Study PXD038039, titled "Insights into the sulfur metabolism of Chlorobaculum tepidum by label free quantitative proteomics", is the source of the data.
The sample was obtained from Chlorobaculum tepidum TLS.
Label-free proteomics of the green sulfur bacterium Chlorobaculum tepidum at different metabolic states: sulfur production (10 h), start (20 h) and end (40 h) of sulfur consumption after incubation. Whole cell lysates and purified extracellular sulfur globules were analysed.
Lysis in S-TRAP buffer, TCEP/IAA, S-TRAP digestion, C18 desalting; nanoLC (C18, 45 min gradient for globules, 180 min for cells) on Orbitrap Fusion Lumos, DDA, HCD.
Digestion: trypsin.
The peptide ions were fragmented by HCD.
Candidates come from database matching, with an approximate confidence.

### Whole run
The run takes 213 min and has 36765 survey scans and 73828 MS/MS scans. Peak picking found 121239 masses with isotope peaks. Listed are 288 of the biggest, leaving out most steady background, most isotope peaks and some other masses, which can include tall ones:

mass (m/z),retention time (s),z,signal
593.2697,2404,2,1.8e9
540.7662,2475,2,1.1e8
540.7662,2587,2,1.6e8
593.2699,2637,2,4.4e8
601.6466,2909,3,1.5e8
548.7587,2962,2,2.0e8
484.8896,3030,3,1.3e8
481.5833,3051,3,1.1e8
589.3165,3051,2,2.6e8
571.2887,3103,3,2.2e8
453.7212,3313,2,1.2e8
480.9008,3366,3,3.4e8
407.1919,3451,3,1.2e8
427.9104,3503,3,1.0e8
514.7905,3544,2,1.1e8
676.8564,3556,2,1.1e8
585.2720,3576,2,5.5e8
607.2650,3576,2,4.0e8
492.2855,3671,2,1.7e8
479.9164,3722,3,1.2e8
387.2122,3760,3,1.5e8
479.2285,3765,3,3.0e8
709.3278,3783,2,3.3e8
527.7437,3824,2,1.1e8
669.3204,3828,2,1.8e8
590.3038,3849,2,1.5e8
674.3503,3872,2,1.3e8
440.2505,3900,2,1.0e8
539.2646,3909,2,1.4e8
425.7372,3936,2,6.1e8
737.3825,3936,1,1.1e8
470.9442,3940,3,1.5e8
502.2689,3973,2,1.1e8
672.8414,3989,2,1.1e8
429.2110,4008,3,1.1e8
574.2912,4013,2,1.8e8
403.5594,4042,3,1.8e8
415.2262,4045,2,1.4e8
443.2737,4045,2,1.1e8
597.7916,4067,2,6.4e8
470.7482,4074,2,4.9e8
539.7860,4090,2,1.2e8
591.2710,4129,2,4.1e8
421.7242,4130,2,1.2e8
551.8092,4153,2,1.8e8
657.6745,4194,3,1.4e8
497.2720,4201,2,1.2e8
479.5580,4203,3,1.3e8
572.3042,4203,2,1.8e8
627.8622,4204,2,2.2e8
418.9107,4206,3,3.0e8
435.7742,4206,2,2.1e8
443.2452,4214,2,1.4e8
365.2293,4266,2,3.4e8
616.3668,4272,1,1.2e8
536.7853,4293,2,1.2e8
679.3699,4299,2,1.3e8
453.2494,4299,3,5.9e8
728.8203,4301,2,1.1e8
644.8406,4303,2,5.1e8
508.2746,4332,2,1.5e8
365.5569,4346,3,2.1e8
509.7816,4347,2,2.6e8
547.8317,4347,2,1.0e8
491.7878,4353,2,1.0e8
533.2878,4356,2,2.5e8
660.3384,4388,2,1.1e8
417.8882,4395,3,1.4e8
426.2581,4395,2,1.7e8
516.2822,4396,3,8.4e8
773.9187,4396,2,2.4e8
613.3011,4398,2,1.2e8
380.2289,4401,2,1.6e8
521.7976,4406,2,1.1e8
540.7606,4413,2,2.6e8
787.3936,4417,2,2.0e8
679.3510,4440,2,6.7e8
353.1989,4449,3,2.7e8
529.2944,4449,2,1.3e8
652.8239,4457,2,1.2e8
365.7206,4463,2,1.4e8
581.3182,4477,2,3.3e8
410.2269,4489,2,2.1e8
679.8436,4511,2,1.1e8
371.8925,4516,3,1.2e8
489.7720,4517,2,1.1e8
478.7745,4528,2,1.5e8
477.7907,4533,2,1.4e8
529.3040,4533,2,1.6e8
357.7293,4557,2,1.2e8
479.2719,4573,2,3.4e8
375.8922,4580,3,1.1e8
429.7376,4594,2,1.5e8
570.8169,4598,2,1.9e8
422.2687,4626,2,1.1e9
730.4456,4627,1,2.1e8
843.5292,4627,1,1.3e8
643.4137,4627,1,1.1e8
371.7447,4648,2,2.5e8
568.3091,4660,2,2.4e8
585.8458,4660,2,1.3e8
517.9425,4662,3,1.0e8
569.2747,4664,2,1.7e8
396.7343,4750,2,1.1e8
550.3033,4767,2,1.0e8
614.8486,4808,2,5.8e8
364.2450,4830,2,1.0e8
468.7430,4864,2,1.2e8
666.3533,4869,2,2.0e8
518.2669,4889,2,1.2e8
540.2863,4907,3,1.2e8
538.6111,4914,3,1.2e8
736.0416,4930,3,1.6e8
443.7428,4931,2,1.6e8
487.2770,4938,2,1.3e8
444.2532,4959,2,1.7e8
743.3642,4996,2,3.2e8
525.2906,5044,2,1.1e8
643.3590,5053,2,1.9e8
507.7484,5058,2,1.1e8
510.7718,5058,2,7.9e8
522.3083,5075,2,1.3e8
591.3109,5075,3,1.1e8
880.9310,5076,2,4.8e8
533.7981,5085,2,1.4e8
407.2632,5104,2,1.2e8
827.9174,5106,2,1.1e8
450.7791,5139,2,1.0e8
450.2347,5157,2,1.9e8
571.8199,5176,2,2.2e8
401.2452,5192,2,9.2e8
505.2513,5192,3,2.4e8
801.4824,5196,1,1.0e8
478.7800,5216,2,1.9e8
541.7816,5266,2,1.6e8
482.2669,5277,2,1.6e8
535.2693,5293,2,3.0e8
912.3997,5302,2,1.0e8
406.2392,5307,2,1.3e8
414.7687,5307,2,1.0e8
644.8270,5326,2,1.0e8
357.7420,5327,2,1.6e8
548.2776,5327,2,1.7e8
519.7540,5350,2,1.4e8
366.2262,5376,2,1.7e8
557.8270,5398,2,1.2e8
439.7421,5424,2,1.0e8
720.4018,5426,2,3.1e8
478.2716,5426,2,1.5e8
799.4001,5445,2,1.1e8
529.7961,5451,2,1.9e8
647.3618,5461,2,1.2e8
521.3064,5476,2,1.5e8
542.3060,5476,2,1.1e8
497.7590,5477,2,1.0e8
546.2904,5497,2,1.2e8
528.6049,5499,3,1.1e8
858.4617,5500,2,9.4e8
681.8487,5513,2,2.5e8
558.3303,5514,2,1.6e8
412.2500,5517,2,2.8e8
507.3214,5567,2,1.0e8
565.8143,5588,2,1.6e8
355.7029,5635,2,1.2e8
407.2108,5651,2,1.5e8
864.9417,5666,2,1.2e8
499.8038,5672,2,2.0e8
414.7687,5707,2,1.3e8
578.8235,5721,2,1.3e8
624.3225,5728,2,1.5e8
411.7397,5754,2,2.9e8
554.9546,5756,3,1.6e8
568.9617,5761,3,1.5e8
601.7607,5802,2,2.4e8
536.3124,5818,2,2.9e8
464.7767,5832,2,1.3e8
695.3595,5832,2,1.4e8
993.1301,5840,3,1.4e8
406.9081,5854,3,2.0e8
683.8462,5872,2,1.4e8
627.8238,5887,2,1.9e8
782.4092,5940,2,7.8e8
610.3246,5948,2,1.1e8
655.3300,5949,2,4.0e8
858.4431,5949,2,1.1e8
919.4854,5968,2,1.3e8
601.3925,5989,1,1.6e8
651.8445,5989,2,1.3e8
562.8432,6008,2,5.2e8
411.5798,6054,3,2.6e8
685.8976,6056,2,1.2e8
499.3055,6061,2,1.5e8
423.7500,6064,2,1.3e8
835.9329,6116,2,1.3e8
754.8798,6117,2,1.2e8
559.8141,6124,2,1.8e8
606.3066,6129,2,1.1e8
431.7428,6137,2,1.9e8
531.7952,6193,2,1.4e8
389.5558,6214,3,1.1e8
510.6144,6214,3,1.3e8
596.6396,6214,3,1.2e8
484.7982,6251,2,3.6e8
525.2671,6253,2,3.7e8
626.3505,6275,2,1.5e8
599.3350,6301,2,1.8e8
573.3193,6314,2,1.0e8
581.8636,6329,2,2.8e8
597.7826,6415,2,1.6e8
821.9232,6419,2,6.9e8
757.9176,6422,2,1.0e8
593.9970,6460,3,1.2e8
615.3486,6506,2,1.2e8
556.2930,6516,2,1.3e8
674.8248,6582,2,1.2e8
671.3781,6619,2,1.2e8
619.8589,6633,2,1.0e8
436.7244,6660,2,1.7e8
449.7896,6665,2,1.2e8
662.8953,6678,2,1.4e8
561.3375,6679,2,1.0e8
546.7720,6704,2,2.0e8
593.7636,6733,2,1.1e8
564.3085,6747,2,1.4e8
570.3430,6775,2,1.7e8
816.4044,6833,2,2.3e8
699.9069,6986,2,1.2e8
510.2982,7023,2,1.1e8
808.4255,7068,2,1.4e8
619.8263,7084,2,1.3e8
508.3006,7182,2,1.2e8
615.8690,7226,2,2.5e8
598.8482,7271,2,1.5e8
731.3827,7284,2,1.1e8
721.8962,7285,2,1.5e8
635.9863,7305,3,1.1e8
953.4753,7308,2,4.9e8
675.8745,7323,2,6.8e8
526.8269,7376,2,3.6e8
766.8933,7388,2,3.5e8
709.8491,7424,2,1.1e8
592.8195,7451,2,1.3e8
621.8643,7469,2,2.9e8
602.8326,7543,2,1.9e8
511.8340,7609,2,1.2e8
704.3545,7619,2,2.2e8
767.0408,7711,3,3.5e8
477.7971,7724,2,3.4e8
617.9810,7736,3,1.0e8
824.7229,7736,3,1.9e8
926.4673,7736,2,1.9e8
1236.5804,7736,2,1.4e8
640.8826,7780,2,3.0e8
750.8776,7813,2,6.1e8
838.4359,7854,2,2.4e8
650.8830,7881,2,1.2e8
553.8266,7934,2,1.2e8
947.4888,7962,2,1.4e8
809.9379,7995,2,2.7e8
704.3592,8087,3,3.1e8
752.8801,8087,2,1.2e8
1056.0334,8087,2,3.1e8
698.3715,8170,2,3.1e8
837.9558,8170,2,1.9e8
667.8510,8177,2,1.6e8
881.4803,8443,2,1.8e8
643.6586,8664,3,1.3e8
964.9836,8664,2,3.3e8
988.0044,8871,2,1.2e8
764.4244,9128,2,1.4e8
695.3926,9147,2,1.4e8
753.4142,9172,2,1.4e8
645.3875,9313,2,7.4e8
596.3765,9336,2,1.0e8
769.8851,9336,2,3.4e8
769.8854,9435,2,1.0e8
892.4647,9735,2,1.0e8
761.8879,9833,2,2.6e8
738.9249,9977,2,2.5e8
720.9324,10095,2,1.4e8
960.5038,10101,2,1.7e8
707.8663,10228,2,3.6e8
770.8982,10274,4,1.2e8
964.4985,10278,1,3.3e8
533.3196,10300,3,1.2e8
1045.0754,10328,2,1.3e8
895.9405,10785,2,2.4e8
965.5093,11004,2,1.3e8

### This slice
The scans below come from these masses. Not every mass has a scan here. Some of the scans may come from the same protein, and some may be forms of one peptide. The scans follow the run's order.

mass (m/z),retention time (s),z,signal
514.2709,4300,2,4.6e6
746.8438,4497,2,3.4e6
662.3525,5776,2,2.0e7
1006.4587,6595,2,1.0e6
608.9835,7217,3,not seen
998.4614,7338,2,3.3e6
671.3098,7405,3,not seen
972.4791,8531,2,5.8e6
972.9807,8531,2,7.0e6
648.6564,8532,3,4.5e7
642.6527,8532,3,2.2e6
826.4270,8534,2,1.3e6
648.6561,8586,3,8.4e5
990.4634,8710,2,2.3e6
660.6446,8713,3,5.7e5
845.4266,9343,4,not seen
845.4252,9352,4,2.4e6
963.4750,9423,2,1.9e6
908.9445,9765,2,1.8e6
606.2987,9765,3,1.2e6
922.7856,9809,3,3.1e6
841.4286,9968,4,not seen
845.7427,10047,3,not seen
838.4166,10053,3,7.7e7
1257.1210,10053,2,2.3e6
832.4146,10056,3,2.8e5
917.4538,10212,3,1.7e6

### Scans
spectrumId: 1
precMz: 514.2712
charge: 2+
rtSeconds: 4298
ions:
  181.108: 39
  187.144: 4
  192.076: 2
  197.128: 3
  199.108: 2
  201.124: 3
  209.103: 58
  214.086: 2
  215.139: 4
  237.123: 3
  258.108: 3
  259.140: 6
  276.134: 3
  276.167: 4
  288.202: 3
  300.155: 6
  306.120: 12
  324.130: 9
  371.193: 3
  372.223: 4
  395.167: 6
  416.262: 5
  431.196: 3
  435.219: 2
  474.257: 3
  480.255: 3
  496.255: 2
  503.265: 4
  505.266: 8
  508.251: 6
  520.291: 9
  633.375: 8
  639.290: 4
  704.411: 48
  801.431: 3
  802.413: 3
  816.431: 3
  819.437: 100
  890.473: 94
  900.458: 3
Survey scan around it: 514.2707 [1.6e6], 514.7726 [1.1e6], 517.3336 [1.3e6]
Matched peaks:
276.167  y2
520.291  y4
633.375  y5
704.411  y6
819.437  y7
890.473  y8
209.103  b2
324.130  b3
395.167  b4
508.251  b5
639.290  b6
259.140  y2-NH3
372.223  y3-NH3
503.265  y4-NH3
801.431  y7-H2O
802.413  y7-NH3
306.120  b3-H2O
181.108  a2
480.255  a5
505.266  prec-H2O(2+)
187.144  int LT-CO
197.128  int LT-H2O
215.139  int LT
258.108  int ADA
300.155  int DAI
371.193  int ADAI
431.196  int DAIM
Likeliest peptide: HADAIMLTR - 99%

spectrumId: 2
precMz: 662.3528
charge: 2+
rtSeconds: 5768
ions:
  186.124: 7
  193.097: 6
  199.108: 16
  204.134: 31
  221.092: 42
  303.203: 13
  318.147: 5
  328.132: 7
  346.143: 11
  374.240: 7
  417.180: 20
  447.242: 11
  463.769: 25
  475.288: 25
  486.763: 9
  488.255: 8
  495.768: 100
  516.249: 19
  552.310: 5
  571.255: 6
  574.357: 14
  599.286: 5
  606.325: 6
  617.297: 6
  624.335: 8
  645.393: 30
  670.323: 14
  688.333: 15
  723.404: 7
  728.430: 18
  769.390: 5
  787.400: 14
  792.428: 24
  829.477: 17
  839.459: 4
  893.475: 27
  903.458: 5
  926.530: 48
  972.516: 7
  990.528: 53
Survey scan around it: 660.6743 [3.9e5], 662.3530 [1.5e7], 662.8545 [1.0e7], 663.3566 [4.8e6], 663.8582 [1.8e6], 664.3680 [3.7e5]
Matched peaks:
204.134  y2
303.203  y3
374.240  y4
475.288  y5
574.357  y6
645.393  y7
792.428  y8
893.475  y9
447.242  y9(2+)
990.528  y10
495.768  y10(2+)
552.310  y11(2+)
221.092  b2
186.124  y2-H2O
728.430  y8-CH4SO
829.477  y9-CH4SO
926.530  y10-CH4SO
972.516  y10-H2O
463.769  y10-CH4SO(2+)
486.763  y10-H2O(2+)
193.097  a2
199.108  int PT
318.147  int M[+15.9949]AV
328.132  int PTM[+15.9949]-H2O
346.143  int PTM[+15.9949]
417.180  int PTM[+15.9949]A
516.249  int PTM[+15.9949]AV
617.297  int PTM[+15.9949]AVT
Likeliest peptide: YGIPTM[+15.9949]AVTAVGK - 99%

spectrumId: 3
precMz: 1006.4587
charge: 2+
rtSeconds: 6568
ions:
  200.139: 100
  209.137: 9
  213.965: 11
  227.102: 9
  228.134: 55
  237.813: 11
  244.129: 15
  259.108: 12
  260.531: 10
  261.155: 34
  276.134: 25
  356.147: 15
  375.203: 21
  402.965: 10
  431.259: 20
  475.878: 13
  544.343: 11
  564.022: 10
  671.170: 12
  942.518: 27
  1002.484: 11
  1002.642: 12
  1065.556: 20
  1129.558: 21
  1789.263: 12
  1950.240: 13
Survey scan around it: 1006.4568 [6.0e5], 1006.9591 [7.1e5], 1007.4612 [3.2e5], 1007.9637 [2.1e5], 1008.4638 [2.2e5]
Matched peaks:
261.155  y2
431.259  y4
544.343  y5
228.134  b2
375.203  b3
244.129  y2-NH3
1129.558  y10-CH4SO
200.139  a2
227.102  int PE
276.134  int FQ
356.147  int PEE
Likeliest peptide: NIFQSDNPEEM[+15.9949]M[+15.9949]LAVNK - 90%

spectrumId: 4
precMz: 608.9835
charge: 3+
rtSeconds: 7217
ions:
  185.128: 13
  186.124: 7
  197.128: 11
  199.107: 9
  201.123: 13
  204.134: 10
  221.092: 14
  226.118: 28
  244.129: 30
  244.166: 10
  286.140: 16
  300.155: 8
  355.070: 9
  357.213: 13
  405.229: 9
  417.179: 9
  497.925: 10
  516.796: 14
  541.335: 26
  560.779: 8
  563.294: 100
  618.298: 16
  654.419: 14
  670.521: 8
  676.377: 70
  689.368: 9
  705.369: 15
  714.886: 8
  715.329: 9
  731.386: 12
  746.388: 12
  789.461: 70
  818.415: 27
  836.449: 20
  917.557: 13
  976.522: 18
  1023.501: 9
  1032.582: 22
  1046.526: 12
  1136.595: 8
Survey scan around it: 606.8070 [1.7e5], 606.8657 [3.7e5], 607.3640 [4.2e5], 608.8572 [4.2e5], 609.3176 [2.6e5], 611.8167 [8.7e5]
Compared with scan 2, this peptide measures about 501.24 Da heavier. The peaks in common include scan 2's b2. Moved by the same mass, divided by the ion's charge: scan 2's y2 to 705.369 (y6 here), y5 to 976.522 (y9 here), y10(2+) to 746.388 (y14(2+) here).
Matched peaks:
405.229  y3
705.369  y6
976.522  y9
746.388  y14(2+)
497.925  y14(3+)
221.092  b2
Likeliest peptide: YGIPTM[+15.9949]AVTAVGKDMVR - 90%

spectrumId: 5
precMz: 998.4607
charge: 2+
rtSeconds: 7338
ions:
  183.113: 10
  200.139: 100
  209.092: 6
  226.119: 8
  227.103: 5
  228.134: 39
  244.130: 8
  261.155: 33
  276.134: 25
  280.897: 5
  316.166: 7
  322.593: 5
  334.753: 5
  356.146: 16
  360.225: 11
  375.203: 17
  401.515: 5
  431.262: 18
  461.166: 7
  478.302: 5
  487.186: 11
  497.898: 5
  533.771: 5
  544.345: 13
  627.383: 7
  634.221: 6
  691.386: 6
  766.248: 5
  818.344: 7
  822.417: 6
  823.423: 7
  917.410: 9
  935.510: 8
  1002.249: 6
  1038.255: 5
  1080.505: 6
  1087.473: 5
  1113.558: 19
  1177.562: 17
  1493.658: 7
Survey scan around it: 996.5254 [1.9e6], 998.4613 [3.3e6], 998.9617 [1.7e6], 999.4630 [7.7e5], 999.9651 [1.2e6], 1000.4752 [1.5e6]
Relative to scan 3, this peptide measures about 16.00 Da lighter. The peaks in common include scan 3's b2, b3, y2, y4 and y5.
Matched peaks:
261.155  y2
360.225  y3
431.262  y4
544.345  y5
691.386  y6
822.417  y7
1080.505  y9
1177.562  y10
1493.658  y13
228.134  b2
375.203  b3
244.130  y2-NH3
627.383  y6-CH4SO
1113.558  y10-CH4SO
200.139  a2
209.092  int PE-H2O
227.103  int PE
276.134  int FQ
356.146  int PEE
487.186  int PEEM
634.221  int PEEMM[+15.9949]
Likeliest peptide: NIFQSDNPEEMM[+15.9949]LAVNK - 80%; NIFQSDNPEEM[+15.9949]MLAVNK - 15%
The site of the modification is ambiguous.

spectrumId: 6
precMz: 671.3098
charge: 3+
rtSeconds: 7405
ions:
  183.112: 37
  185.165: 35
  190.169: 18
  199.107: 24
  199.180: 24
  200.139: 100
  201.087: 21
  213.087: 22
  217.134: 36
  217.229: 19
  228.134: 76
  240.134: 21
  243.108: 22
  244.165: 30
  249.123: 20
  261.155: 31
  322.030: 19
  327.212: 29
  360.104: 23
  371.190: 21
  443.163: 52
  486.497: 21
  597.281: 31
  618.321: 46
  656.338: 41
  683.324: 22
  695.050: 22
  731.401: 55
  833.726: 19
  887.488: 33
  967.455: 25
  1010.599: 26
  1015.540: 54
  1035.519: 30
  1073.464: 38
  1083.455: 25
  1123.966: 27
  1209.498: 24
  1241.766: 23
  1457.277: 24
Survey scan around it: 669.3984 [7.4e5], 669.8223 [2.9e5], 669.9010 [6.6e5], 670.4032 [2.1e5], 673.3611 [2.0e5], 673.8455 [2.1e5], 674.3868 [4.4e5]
Matched peaks:
261.155  y2
967.455  y8
597.281  y10(2+)
228.134  b2
200.139  a2
Likeliest peptide: NIFQSDNPEEM[+15.9949]M[+15.9949]LAVNK - 90%

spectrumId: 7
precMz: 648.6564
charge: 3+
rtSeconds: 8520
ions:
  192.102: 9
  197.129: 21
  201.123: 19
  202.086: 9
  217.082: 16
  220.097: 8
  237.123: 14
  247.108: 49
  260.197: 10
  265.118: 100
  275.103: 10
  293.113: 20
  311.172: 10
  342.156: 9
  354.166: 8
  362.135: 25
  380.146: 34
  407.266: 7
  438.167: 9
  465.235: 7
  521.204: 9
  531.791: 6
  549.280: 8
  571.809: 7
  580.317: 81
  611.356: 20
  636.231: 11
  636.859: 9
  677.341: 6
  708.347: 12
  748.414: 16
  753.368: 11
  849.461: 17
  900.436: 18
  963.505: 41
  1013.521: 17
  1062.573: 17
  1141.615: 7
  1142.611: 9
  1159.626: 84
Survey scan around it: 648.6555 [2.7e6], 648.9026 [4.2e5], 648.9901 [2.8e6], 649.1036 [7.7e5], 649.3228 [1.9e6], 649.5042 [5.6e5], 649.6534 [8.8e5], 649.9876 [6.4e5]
Matched peaks:
260.197  y2
407.266  y3
611.356  y5
748.414  y6
849.461  y7
963.505  y8
1062.573  y9
531.791  y9(2+)
1159.626  y10
580.317  y10(2+)
636.859  y11(2+)
293.113  b2
1141.615  y10-H2O
571.809  y10-NH3(2+)
275.103  b2-H2O
438.167  b3-H2O
265.118  a2
197.129  int PV
217.082  int TD
311.172  int PVN
342.156  int HGF
362.135  int YTD-H2O
380.146  int YTD
549.280  int PVNTH
1142.611  y10-H2O iso1
Likeliest peptide: EYYTDIPVNTHGFFLK - 99%

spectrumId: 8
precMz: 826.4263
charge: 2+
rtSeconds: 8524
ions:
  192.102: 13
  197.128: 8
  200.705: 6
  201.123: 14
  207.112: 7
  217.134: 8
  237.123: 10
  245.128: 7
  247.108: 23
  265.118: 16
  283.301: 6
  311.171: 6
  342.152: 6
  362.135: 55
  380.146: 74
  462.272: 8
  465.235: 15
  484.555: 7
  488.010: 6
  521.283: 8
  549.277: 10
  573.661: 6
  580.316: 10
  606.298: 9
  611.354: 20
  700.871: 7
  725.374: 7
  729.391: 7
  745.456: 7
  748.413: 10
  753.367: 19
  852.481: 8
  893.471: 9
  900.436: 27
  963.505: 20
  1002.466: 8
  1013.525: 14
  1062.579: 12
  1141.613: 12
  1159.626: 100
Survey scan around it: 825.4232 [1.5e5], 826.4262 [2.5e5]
Against scan 7, this peptide measures about 292.11 Da lighter. The peaks in common include scan 7's y5, y6, y8, y9, y10 and y10(2+).
Matched peaks:
611.354  y5
748.413  y6
963.505  y8
1062.579  y9
1159.626  y10
580.316  y10(2+)
265.118  b2
380.146  b3
1141.613  y10-H2O
247.108  b2-H2O
362.135  b3-H2O
237.123  a2
197.128  int PV
311.171  int PVN
549.277  int PVNTH
606.298  int PVNTHG
Likeliest peptide: YTDIPVNTHGFFLK - 99%

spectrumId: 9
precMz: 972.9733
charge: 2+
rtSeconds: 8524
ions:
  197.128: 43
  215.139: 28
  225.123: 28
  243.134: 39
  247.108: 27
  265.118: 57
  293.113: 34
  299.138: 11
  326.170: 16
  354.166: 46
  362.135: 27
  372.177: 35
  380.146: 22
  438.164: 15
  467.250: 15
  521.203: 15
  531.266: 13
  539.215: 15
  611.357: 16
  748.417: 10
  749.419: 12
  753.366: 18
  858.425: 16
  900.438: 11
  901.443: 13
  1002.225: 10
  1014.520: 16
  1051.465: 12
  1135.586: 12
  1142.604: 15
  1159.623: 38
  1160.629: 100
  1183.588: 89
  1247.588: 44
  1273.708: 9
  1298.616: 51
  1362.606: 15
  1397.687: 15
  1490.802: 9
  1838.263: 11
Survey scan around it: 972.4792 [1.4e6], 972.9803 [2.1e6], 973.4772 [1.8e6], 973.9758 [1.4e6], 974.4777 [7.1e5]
Compared with scan 7, the neutral mass is about 0.98 Da heavier. Shared peaks include scan 7's b2, y5 and y6. Shifted by that mass: that scan's y10 to 1160.629.
Matched peaks:
611.357  y5
748.417  y6
1160.629  y10
1273.708  y11
293.113  b2
1142.604  y10-H2O
438.164  b3-H2O
539.215  b4-H2O
265.118  a2
326.170  int DIP
362.135  int YTD-H2O
380.146  int YTD
Likeliest peptide: EYYTDIPVN[+0.9840]THGFFLK - 75%; none of these - 25%

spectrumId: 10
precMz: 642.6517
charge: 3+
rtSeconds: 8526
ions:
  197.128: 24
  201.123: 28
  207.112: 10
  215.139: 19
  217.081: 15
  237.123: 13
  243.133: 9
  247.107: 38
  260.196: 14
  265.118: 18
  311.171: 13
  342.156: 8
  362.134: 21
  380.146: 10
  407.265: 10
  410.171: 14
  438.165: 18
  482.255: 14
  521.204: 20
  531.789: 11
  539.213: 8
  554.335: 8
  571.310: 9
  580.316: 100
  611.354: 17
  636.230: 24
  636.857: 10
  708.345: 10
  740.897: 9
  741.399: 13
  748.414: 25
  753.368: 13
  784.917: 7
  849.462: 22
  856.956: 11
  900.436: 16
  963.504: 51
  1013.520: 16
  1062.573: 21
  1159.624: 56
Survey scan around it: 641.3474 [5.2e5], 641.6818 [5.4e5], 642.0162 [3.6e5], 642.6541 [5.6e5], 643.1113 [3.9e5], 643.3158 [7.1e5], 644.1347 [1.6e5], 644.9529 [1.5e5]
Against scan 7, this peptide measures about 18.01 Da lighter. Recurring here: that scan's y6, y7, y8, y9, y9(2+), y10, y10(2+) and y11(2+).
Matched peaks:
260.196  y2
407.265  y3
554.335  y4
611.354  y5
748.414  y6
849.462  y7
963.504  y8
482.255  y8(2+)
1062.573  y9
531.789  y9(2+)
1159.624  y10
580.316  y10(2+)
636.857  y11(2+)
438.165  b3
539.213  b4
571.310  y10-H2O(2+)
521.204  b4-H2O
636.230  b5-H2O
247.107  a2
410.171  a3
197.128  int PV
217.081  int TD
237.123  int YT-CO
265.118  int YT
311.171  int PVN
342.156  int HGF
362.134  int YTD-H2O
380.146  int YTD
Likeliest peptide: [-18.0106]-EYYTDIPVNTHGFFLK - 75%; none of these - 25%

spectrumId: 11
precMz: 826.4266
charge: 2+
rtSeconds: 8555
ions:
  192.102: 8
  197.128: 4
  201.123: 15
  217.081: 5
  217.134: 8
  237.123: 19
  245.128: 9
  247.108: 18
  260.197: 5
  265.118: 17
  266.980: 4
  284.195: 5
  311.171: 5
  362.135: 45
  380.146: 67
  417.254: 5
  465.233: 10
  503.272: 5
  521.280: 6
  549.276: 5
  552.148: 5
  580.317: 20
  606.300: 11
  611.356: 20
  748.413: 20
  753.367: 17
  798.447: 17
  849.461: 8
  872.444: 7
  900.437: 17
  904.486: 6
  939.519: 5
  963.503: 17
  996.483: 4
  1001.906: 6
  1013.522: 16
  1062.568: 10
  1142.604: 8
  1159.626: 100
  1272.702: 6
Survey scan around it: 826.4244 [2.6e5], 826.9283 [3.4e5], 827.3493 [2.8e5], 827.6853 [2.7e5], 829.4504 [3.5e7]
The same precursor as scan 8. The peaks in common include scan 8's b2, b3, y5, y6, y8, y9, y10 and y10(2+).
Matched peaks:
260.197  y2
611.356  y5
748.413  y6
849.461  y7
963.503  y8
1062.568  y9
1159.626  y10
580.317  y10(2+)
1272.702  y11
265.118  b2
380.146  b3
753.367  b13(2+)
1142.604  y10-NH3
247.108  b2-H2O
362.135  b3-H2O
237.123  a2
197.128  int PV
217.081  int TD
311.171  int PVN
549.276  int PVNTH
606.300  int PVNTHG
Likeliest peptide: YTDIPVNTHGFFLK - 99%

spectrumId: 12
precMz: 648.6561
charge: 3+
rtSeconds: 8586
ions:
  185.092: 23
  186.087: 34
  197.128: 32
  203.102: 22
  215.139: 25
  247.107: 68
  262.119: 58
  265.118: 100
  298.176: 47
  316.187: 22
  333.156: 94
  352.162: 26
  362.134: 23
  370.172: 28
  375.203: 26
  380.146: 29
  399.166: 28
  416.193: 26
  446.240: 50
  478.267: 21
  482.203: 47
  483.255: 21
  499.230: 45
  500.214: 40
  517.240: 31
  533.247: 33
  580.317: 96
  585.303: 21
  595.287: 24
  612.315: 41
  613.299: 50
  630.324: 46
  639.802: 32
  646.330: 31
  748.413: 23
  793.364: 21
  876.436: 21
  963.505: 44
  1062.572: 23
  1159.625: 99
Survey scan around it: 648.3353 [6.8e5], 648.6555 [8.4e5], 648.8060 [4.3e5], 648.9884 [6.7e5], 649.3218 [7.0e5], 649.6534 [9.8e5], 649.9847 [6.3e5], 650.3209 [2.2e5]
The same precursor as scan 7. Recurring here: scan 7's y6, y8, y9, y10 and y10(2+).
Matched peaks:
748.413  y6
963.505  y8
1062.572  y9
1159.625  y10
580.317  y10(2+)
265.118  a2
362.134  int YTD-H2O
380.146  int YTD
Likeliest peptide: EYYTDIPVNTHGFFLK - 90%

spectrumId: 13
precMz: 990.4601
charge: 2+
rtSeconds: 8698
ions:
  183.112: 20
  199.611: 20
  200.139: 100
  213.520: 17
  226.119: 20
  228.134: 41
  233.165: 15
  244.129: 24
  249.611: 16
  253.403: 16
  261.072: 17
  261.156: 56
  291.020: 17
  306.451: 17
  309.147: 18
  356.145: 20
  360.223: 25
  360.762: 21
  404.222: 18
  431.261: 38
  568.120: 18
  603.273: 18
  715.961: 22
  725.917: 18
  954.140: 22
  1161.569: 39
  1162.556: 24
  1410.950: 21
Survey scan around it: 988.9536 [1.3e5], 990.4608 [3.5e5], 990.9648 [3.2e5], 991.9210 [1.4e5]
Compared with scan 3, the neutral mass is about 32.00 Da lighter. Recurring here: that scan's b2, y2 and y4.
Matched peaks:
261.156  y2
360.223  y3
431.261  y4
1161.569  y10
228.134  b2
244.129  y2-NH3
200.139  a2
356.145  int PEE
Likeliest peptide: NIFQSDNPEEMMLAVNK - 90%

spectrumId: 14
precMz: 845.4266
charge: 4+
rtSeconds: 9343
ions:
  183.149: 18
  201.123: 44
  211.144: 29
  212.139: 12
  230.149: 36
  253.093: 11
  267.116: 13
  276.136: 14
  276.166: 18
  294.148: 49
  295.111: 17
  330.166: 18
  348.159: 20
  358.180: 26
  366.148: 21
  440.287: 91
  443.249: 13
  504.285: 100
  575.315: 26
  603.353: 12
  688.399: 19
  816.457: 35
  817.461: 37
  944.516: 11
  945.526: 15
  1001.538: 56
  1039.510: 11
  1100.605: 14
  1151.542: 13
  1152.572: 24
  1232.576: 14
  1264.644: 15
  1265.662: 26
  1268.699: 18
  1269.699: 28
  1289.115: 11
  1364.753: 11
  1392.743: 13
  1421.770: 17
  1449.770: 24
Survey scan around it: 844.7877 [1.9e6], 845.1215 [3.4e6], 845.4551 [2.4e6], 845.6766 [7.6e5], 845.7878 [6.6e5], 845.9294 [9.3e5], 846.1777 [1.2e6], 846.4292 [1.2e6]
Matched peaks:
294.148  y2
504.285  y4
603.353  y5
201.123  b2
348.159  b3
230.149  y2-CH4SO
276.136  y2-H2O
440.287  y4-CH4SO
358.180  int PLM[+15.9949]
366.148  int M[+15.9949]FA
Likeliest peptide: TVM[+15.9949]FAIDHGYFQGPTTGLERPDVNIVPLM[+15.9949]K - 60%; none of these - 40%
Likely also present: ISEILPHDVM[+15.9949]LPAVGQGALGIETR (3+, m/z 844.79): y2 276.166, b3 330.166, b4 443.249, y5 575.315, y6 688.399, y8 816.457, y9 944.516, y10 1001.538, y11 1100.605, y13 1268.699

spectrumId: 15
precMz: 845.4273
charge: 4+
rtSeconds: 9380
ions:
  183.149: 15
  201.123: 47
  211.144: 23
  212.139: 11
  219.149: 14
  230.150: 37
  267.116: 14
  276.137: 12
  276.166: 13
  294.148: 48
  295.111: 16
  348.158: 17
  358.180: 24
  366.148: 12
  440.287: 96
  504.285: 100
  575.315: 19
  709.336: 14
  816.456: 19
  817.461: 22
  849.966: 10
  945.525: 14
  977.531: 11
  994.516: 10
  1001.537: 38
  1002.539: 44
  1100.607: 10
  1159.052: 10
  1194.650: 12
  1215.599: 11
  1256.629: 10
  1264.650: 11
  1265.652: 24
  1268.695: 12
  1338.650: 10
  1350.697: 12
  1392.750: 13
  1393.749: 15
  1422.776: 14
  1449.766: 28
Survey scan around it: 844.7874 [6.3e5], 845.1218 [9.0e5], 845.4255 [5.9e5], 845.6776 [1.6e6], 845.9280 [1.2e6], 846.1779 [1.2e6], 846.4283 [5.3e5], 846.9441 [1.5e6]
Matched peaks:
294.148  y2
504.285  y4
201.123  b2
348.158  b3
230.150  y2-CH4SO
276.137  y2-H2O
440.287  y4-CH4SO
1159.052  b21-H2O(2+)
358.180  int PLM[+15.9949]
366.148  int M[+15.9949]FA
Likeliest peptide: TVM[+15.9949]FAIDHGYFQGPTTGLERPDVNIVPLM[+15.9949]K - 60%; none of these - 40%

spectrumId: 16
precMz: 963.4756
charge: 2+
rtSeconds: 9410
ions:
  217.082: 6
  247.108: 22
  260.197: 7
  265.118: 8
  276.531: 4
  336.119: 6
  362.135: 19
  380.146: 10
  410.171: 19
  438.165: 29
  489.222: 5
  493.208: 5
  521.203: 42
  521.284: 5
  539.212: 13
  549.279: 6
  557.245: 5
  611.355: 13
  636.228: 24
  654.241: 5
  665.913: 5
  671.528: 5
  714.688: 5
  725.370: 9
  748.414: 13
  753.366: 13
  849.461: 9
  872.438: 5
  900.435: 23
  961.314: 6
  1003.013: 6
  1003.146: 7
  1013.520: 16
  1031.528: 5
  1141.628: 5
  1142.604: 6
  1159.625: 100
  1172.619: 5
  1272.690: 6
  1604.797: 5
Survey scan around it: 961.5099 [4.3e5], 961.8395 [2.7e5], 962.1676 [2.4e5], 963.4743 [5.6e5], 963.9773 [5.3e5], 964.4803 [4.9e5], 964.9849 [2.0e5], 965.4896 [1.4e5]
Compared with scan 7, the neutral mass is about 18.01 Da lighter. The peaks in common include that scan's y2, y5, y6, y7 and y10.
Matched peaks:
260.197  y2
611.355  y5
748.414  y6
849.461  y7
1159.625  y10
438.165  b3
539.212  b4
654.241  b5
1142.604  y10-NH3
521.203  b4-H2O
636.228  b5-H2O
247.108  a2
410.171  a3
217.082  int TD
265.118  int YT
362.135  int YTD-H2O
380.146  int YTD
489.222  int HGFF
549.279  int PVNTH
Likeliest peptide: [-18.0106]-EYYTDIPVNTHGFFLK - 75%; none of these - 25%

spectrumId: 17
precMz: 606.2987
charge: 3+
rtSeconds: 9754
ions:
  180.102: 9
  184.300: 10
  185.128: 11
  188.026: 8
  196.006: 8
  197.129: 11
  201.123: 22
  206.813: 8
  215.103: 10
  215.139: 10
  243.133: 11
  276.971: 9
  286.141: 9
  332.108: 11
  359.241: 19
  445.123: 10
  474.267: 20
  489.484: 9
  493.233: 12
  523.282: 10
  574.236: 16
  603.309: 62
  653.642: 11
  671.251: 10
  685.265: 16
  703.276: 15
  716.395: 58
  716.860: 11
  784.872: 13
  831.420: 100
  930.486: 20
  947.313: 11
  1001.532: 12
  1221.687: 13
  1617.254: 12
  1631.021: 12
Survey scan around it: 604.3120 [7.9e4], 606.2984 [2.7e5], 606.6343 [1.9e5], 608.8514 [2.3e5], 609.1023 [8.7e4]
Matched peaks:
359.241  y3
474.267  y4
603.309  y5
716.395  y6
831.420  y7
930.486  y8
1001.532  y9
243.133  b2
574.236  b5
703.276  b6
685.265  b6-H2O
215.139  a2
185.128  int LA
201.123  int LS
215.103  int VD
286.141  int AVD
332.108  int SDE
Likeliest peptide: ELSDEELAVDIEDAIR - 99%

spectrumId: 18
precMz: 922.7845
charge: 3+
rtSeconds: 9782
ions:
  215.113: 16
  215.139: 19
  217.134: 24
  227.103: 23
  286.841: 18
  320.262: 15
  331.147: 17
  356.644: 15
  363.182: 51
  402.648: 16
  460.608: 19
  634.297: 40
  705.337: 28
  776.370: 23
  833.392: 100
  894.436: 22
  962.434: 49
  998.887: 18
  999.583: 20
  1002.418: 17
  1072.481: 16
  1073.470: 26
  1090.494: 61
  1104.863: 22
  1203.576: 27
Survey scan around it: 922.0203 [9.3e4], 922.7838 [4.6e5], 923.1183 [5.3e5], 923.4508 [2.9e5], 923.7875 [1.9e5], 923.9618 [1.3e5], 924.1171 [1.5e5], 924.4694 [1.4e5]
Matched peaks:
363.182  y3
634.297  y6
705.337  y7
776.370  y8
833.392  y9
962.434  y10
1090.494  y11
1203.576  y12
215.113  y2-NH3
1072.481  y11-H2O
1073.470  y11-NH3
215.139  int LT
227.103  int PE
Likeliest peptide: KIPELDALTM[+15.9949]SYNAIQEGAAGVDMGR - 90%

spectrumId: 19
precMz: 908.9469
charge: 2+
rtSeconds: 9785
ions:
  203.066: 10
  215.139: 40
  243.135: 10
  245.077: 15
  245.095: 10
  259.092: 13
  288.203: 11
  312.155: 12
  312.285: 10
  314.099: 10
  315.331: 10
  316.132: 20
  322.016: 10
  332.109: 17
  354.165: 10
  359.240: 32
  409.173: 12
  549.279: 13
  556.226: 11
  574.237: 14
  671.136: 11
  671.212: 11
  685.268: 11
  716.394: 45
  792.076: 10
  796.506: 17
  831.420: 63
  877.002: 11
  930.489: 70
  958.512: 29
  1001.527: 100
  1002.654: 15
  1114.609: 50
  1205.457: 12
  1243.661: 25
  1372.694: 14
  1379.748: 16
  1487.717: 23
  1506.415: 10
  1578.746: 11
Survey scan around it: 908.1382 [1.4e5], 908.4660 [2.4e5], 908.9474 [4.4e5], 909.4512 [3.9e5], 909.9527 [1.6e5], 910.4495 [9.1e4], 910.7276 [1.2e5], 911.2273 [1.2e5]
The same neutral mass as scan 17, in a different charge state. Recurring here: scan 17's b2, b5, y3, y6, y7, y8 and y9.
Matched peaks:
288.203  y2
359.240  y3
716.394  y6
831.420  y7
930.489  y8
1001.527  y9
1114.609  y10
1243.661  y11
1372.694  y12
1487.717  y13
243.135  b2
574.237  b5
312.155  b3-H2O
556.226  b5-H2O
685.268  b6-H2O
215.139  a2
203.066  int SD
245.077  int DE
259.092  int EE
314.099  int SDE-H2O
332.109  int SDE
Likeliest peptide: ELSDEELAVDIEDAIR - 99%

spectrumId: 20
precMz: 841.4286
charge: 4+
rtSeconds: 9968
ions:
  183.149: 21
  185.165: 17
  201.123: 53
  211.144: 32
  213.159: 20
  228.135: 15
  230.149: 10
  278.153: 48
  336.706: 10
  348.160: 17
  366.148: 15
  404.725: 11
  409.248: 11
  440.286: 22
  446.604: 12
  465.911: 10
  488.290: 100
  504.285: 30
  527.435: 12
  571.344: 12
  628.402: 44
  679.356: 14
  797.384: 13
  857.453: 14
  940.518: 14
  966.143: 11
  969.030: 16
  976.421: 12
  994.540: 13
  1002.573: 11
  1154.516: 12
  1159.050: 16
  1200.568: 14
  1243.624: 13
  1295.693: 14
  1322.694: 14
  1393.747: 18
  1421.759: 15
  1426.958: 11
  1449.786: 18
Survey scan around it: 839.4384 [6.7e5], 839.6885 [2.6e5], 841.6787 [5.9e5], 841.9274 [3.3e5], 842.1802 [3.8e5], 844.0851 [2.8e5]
Matched peaks:
278.153  y2
488.290  y4
940.518  y17(2+)
969.030  y18(2+)
201.123  b2
348.160  b3
1393.747  y12-NH3
1159.050  b21-H2O(2+)
366.148  int M[+15.9949]FA
Likeliest peptide: TVM[+15.9949]FAIDHGYFQGPTTGLERPDVNIVPLMK - 60%; none of these - 40%

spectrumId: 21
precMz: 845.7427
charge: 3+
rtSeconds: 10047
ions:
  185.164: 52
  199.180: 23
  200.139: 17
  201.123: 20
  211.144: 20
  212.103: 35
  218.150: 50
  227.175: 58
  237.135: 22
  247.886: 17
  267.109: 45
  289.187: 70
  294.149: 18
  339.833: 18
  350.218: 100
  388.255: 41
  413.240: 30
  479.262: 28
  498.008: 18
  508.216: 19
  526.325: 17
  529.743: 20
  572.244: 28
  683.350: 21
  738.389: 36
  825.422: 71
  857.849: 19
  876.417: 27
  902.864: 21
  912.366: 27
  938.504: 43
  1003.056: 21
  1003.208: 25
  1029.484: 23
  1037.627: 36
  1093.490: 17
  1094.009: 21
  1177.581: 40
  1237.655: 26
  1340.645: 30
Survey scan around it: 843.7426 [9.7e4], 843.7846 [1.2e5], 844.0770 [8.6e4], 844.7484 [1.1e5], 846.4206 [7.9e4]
Matched peaks:
218.150  y2
289.187  y3
388.255  y4
1177.581  y10
1340.645  y11
876.417  y15(2+)
350.218  b3
479.262  b4
683.350  b6
200.139  y2-H2O
201.123  y2-NH3
185.164  a2
Likeliest peptide: IVHEGFTPNEAYEYFNTLVAAK with a sodium ion in place of a proton (+21.982 Da); the site is not settled - 40%; none of these - 60%

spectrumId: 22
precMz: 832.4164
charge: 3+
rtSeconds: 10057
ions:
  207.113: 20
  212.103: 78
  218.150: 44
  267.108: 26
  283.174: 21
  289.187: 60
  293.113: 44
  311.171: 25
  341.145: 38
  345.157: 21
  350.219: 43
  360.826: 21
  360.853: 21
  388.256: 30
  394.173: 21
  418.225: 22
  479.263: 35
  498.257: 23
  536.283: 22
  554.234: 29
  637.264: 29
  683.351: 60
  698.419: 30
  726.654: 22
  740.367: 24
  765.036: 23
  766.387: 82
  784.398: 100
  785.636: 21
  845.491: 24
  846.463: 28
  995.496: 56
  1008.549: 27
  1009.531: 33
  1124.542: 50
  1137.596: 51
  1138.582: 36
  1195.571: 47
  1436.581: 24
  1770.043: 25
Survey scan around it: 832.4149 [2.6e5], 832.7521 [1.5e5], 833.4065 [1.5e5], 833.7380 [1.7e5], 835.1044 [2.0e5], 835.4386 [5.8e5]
Matched peaks:
218.150  y2
289.187  y3
388.256  y4
698.419  y7
845.491  y8
1008.549  y9
1137.596  y10
350.219  b3
479.263  b4
536.283  b5
683.351  b6
784.398  b7
995.496  b9
498.257  b9(2+)
1124.542  b10
1195.571  b11
766.387  b7-H2O
212.103  int PN
267.108  int HE
293.113  int YE
311.171  int NT[-18.0106]L
341.145  int PNE
345.157  int FNT[-18.0106]
Likeliest peptide: IVHEGFTPNEAYEYFNT[-18.0106]LVAAK - 85%; none of these - 15%

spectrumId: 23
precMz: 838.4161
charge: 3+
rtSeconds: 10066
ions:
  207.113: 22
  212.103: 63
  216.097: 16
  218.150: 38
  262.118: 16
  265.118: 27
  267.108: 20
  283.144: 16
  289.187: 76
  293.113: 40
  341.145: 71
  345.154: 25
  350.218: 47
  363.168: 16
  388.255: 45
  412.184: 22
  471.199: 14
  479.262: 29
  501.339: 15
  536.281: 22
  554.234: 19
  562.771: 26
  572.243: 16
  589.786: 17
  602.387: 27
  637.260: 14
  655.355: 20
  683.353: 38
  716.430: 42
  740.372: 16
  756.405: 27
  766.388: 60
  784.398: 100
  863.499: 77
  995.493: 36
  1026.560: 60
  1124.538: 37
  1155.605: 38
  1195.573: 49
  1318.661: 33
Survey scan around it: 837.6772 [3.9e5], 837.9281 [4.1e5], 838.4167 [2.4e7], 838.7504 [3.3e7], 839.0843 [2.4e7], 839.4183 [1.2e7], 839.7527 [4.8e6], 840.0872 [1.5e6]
Compared with scan 22, the neutral mass is about 18.00 Da heavier. Recurring here: scan 22's b6, b7, b9, b10, b11, y2, y3 and y4. Moved by the same mass: that scan's y7 to 716.430, y8 to 863.499, y9 to 1026.560, y10 to 1155.605.
Matched peaks:
218.150  y2
289.187  y3
388.255  y4
501.339  y5
602.387  y6
716.430  y7
863.499  y8
1026.560  y9
1155.605  y10
1318.661  y11
350.218  b3
479.262  b4
536.281  b5
683.353  b6
784.398  b7
995.493  b9
1124.538  b10
562.771  b10(2+)
1195.573  b11
766.388  b7-H2O
655.355  a6
756.405  a7
212.103  int PN
216.097  int NT
262.118  int FN
265.118  int YE-CO
267.108  int HE
293.113  int YE
341.145  int PNE
345.154  int FNT-H2O
363.168  int FNT
412.184  int PNEA
471.199  int HEGF
Likeliest peptide: IVHEGFTPNEAYEYFNTLVAAK - 99%

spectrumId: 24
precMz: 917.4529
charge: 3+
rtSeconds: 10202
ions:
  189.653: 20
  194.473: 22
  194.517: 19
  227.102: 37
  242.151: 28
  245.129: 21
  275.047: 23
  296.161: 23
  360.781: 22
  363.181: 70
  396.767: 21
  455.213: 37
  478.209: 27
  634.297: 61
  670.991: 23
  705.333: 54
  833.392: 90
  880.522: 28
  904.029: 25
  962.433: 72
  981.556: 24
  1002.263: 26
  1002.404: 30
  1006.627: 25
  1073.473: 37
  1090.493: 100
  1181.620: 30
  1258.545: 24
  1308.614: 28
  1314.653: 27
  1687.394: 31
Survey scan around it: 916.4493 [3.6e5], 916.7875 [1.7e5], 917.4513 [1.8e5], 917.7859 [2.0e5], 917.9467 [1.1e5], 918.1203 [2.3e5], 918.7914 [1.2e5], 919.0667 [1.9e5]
Compared with scan 18, this peptide measures about 15.99 Da lighter. Shared peaks include scan 18's y3, y6, y7, y9, y10 and y11.
Matched peaks:
363.181  y3
478.209  y4
634.297  y6
705.333  y7
833.392  y9
962.433  y10
1090.493  y11
880.522  b8
981.556  b9
1073.473  y11-NH3
1181.620  b11-H2O
227.102  int PE
242.151  int IQ
455.213  int PELD
Likeliest peptide: KIPELDALTMSYNAIQEGAAGVDMGR - 90%

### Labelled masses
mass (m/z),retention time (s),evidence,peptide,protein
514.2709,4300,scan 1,HADAIMLTR,Uncharacterized protein (Q8KBL3)
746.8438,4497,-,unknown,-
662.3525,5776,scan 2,YGIPTM[+15.9949]AVTAVGK,Uncharacterized protein (Q8KBL3)
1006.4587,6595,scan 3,NIFQSDNPEEM[+15.9949]M[+15.9949]LAVNK,Uncharacterized protein (Q8KBL3)
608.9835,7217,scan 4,YGIPTM[+15.9949]AVTAVGKDMVR,Uncharacterized protein (Q8KBL3)
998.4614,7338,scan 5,NIFQSDNPEEMM[+15.9949]LAVNK (site uncertain),Uncharacterized protein (Q8KBL3)
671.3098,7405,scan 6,NIFQSDNPEEM[+15.9949]M[+15.9949]LAVNK,Uncharacterized protein (Q8KBL3)
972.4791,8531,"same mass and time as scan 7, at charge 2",EYYTDIPVNTHGFFLK,Uncharacterized protein (Q8KBL3)
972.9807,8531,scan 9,EYYTDIPVN[+0.9840]THGFFLK (uncertain),"Uncharacterized protein (Q8KBL3), if the peptide is right"
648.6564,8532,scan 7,EYYTDIPVNTHGFFLK,Uncharacterized protein (Q8KBL3)
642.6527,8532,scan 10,[-18.0106]-EYYTDIPVNTHGFFLK (uncertain),"Uncharacterized protein (Q8KBL3), if the peptide is right"
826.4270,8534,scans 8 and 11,YTDIPVNTHGFFLK,Uncharacterized protein (Q8KBL3)
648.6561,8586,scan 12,EYYTDIPVNTHGFFLK,Uncharacterized protein (Q8KBL3)
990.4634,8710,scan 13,NIFQSDNPEEMMLAVNK,Uncharacterized protein (Q8KBL3)
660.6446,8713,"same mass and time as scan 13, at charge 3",NIFQSDNPEEMMLAVNK,Uncharacterized protein (Q8KBL3)
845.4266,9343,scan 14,TVM[+15.9949]FAIDHGYFQGPTTGLERPDVNIVPLM[+15.9949]K (uncertain),"Uncharacterized protein (Q8KBL3), if the peptide is right"
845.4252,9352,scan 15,TVM[+15.9949]FAIDHGYFQGPTTGLERPDVNIVPLM[+15.9949]K (uncertain),"Uncharacterized protein (Q8KBL3), if the peptide is right"
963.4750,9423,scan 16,[-18.0106]-EYYTDIPVNTHGFFLK (uncertain),"Uncharacterized protein (Q8KBL3), if the peptide is right"
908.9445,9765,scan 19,ELSDEELAVDIEDAIR,Uncharacterized protein (Q8KBL3)
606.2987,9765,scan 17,ELSDEELAVDIEDAIR,Uncharacterized protein (Q8KBL3)
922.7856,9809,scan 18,KIPELDALTM[+15.9949]SYNAIQEGAAGVDMGR,Uncharacterized protein (Q8KBL3)
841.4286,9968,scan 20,TVM[+15.9949]FAIDHGYFQGPTTGLERPDVNIVPLMK (uncertain),"Uncharacterized protein (Q8KBL3), if the peptide is right"
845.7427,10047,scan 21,"IVHEGFTPNEAYEYFNTLVAAK and a sodium ion in place of a proton (+21.982 Da), position not fixed by the fragments (only a guess)","Uncharacterized protein (Q8KBL3), if the peptide is right"
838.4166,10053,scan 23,IVHEGFTPNEAYEYFNTLVAAK,Uncharacterized protein (Q8KBL3)
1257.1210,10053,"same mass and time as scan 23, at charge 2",IVHEGFTPNEAYEYFNTLVAAK,Uncharacterized protein (Q8KBL3)
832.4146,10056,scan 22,IVHEGFTPNEAYEYFNT[-18.0106]LVAAK,Uncharacterized protein (Q8KBL3)
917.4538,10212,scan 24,KIPELDALTMSYNAIQEGAAGVDMGR,Uncharacterized protein (Q8KBL3)

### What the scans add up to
- Scans 1, 2, 3, 4, 5, 6, 7, 8, 11, 12, 13, 17, 18, 19, 22, 23 and 24: 9 peptides of Uncharacterized protein (CT1773, Q8KBL3). These scans cover residues 12-27, 81-89, 117-132, 166-182 and 229-293 of its 293 residues. Scans 9, 10, 14, 15, 16, 20 and 21 may belong here too.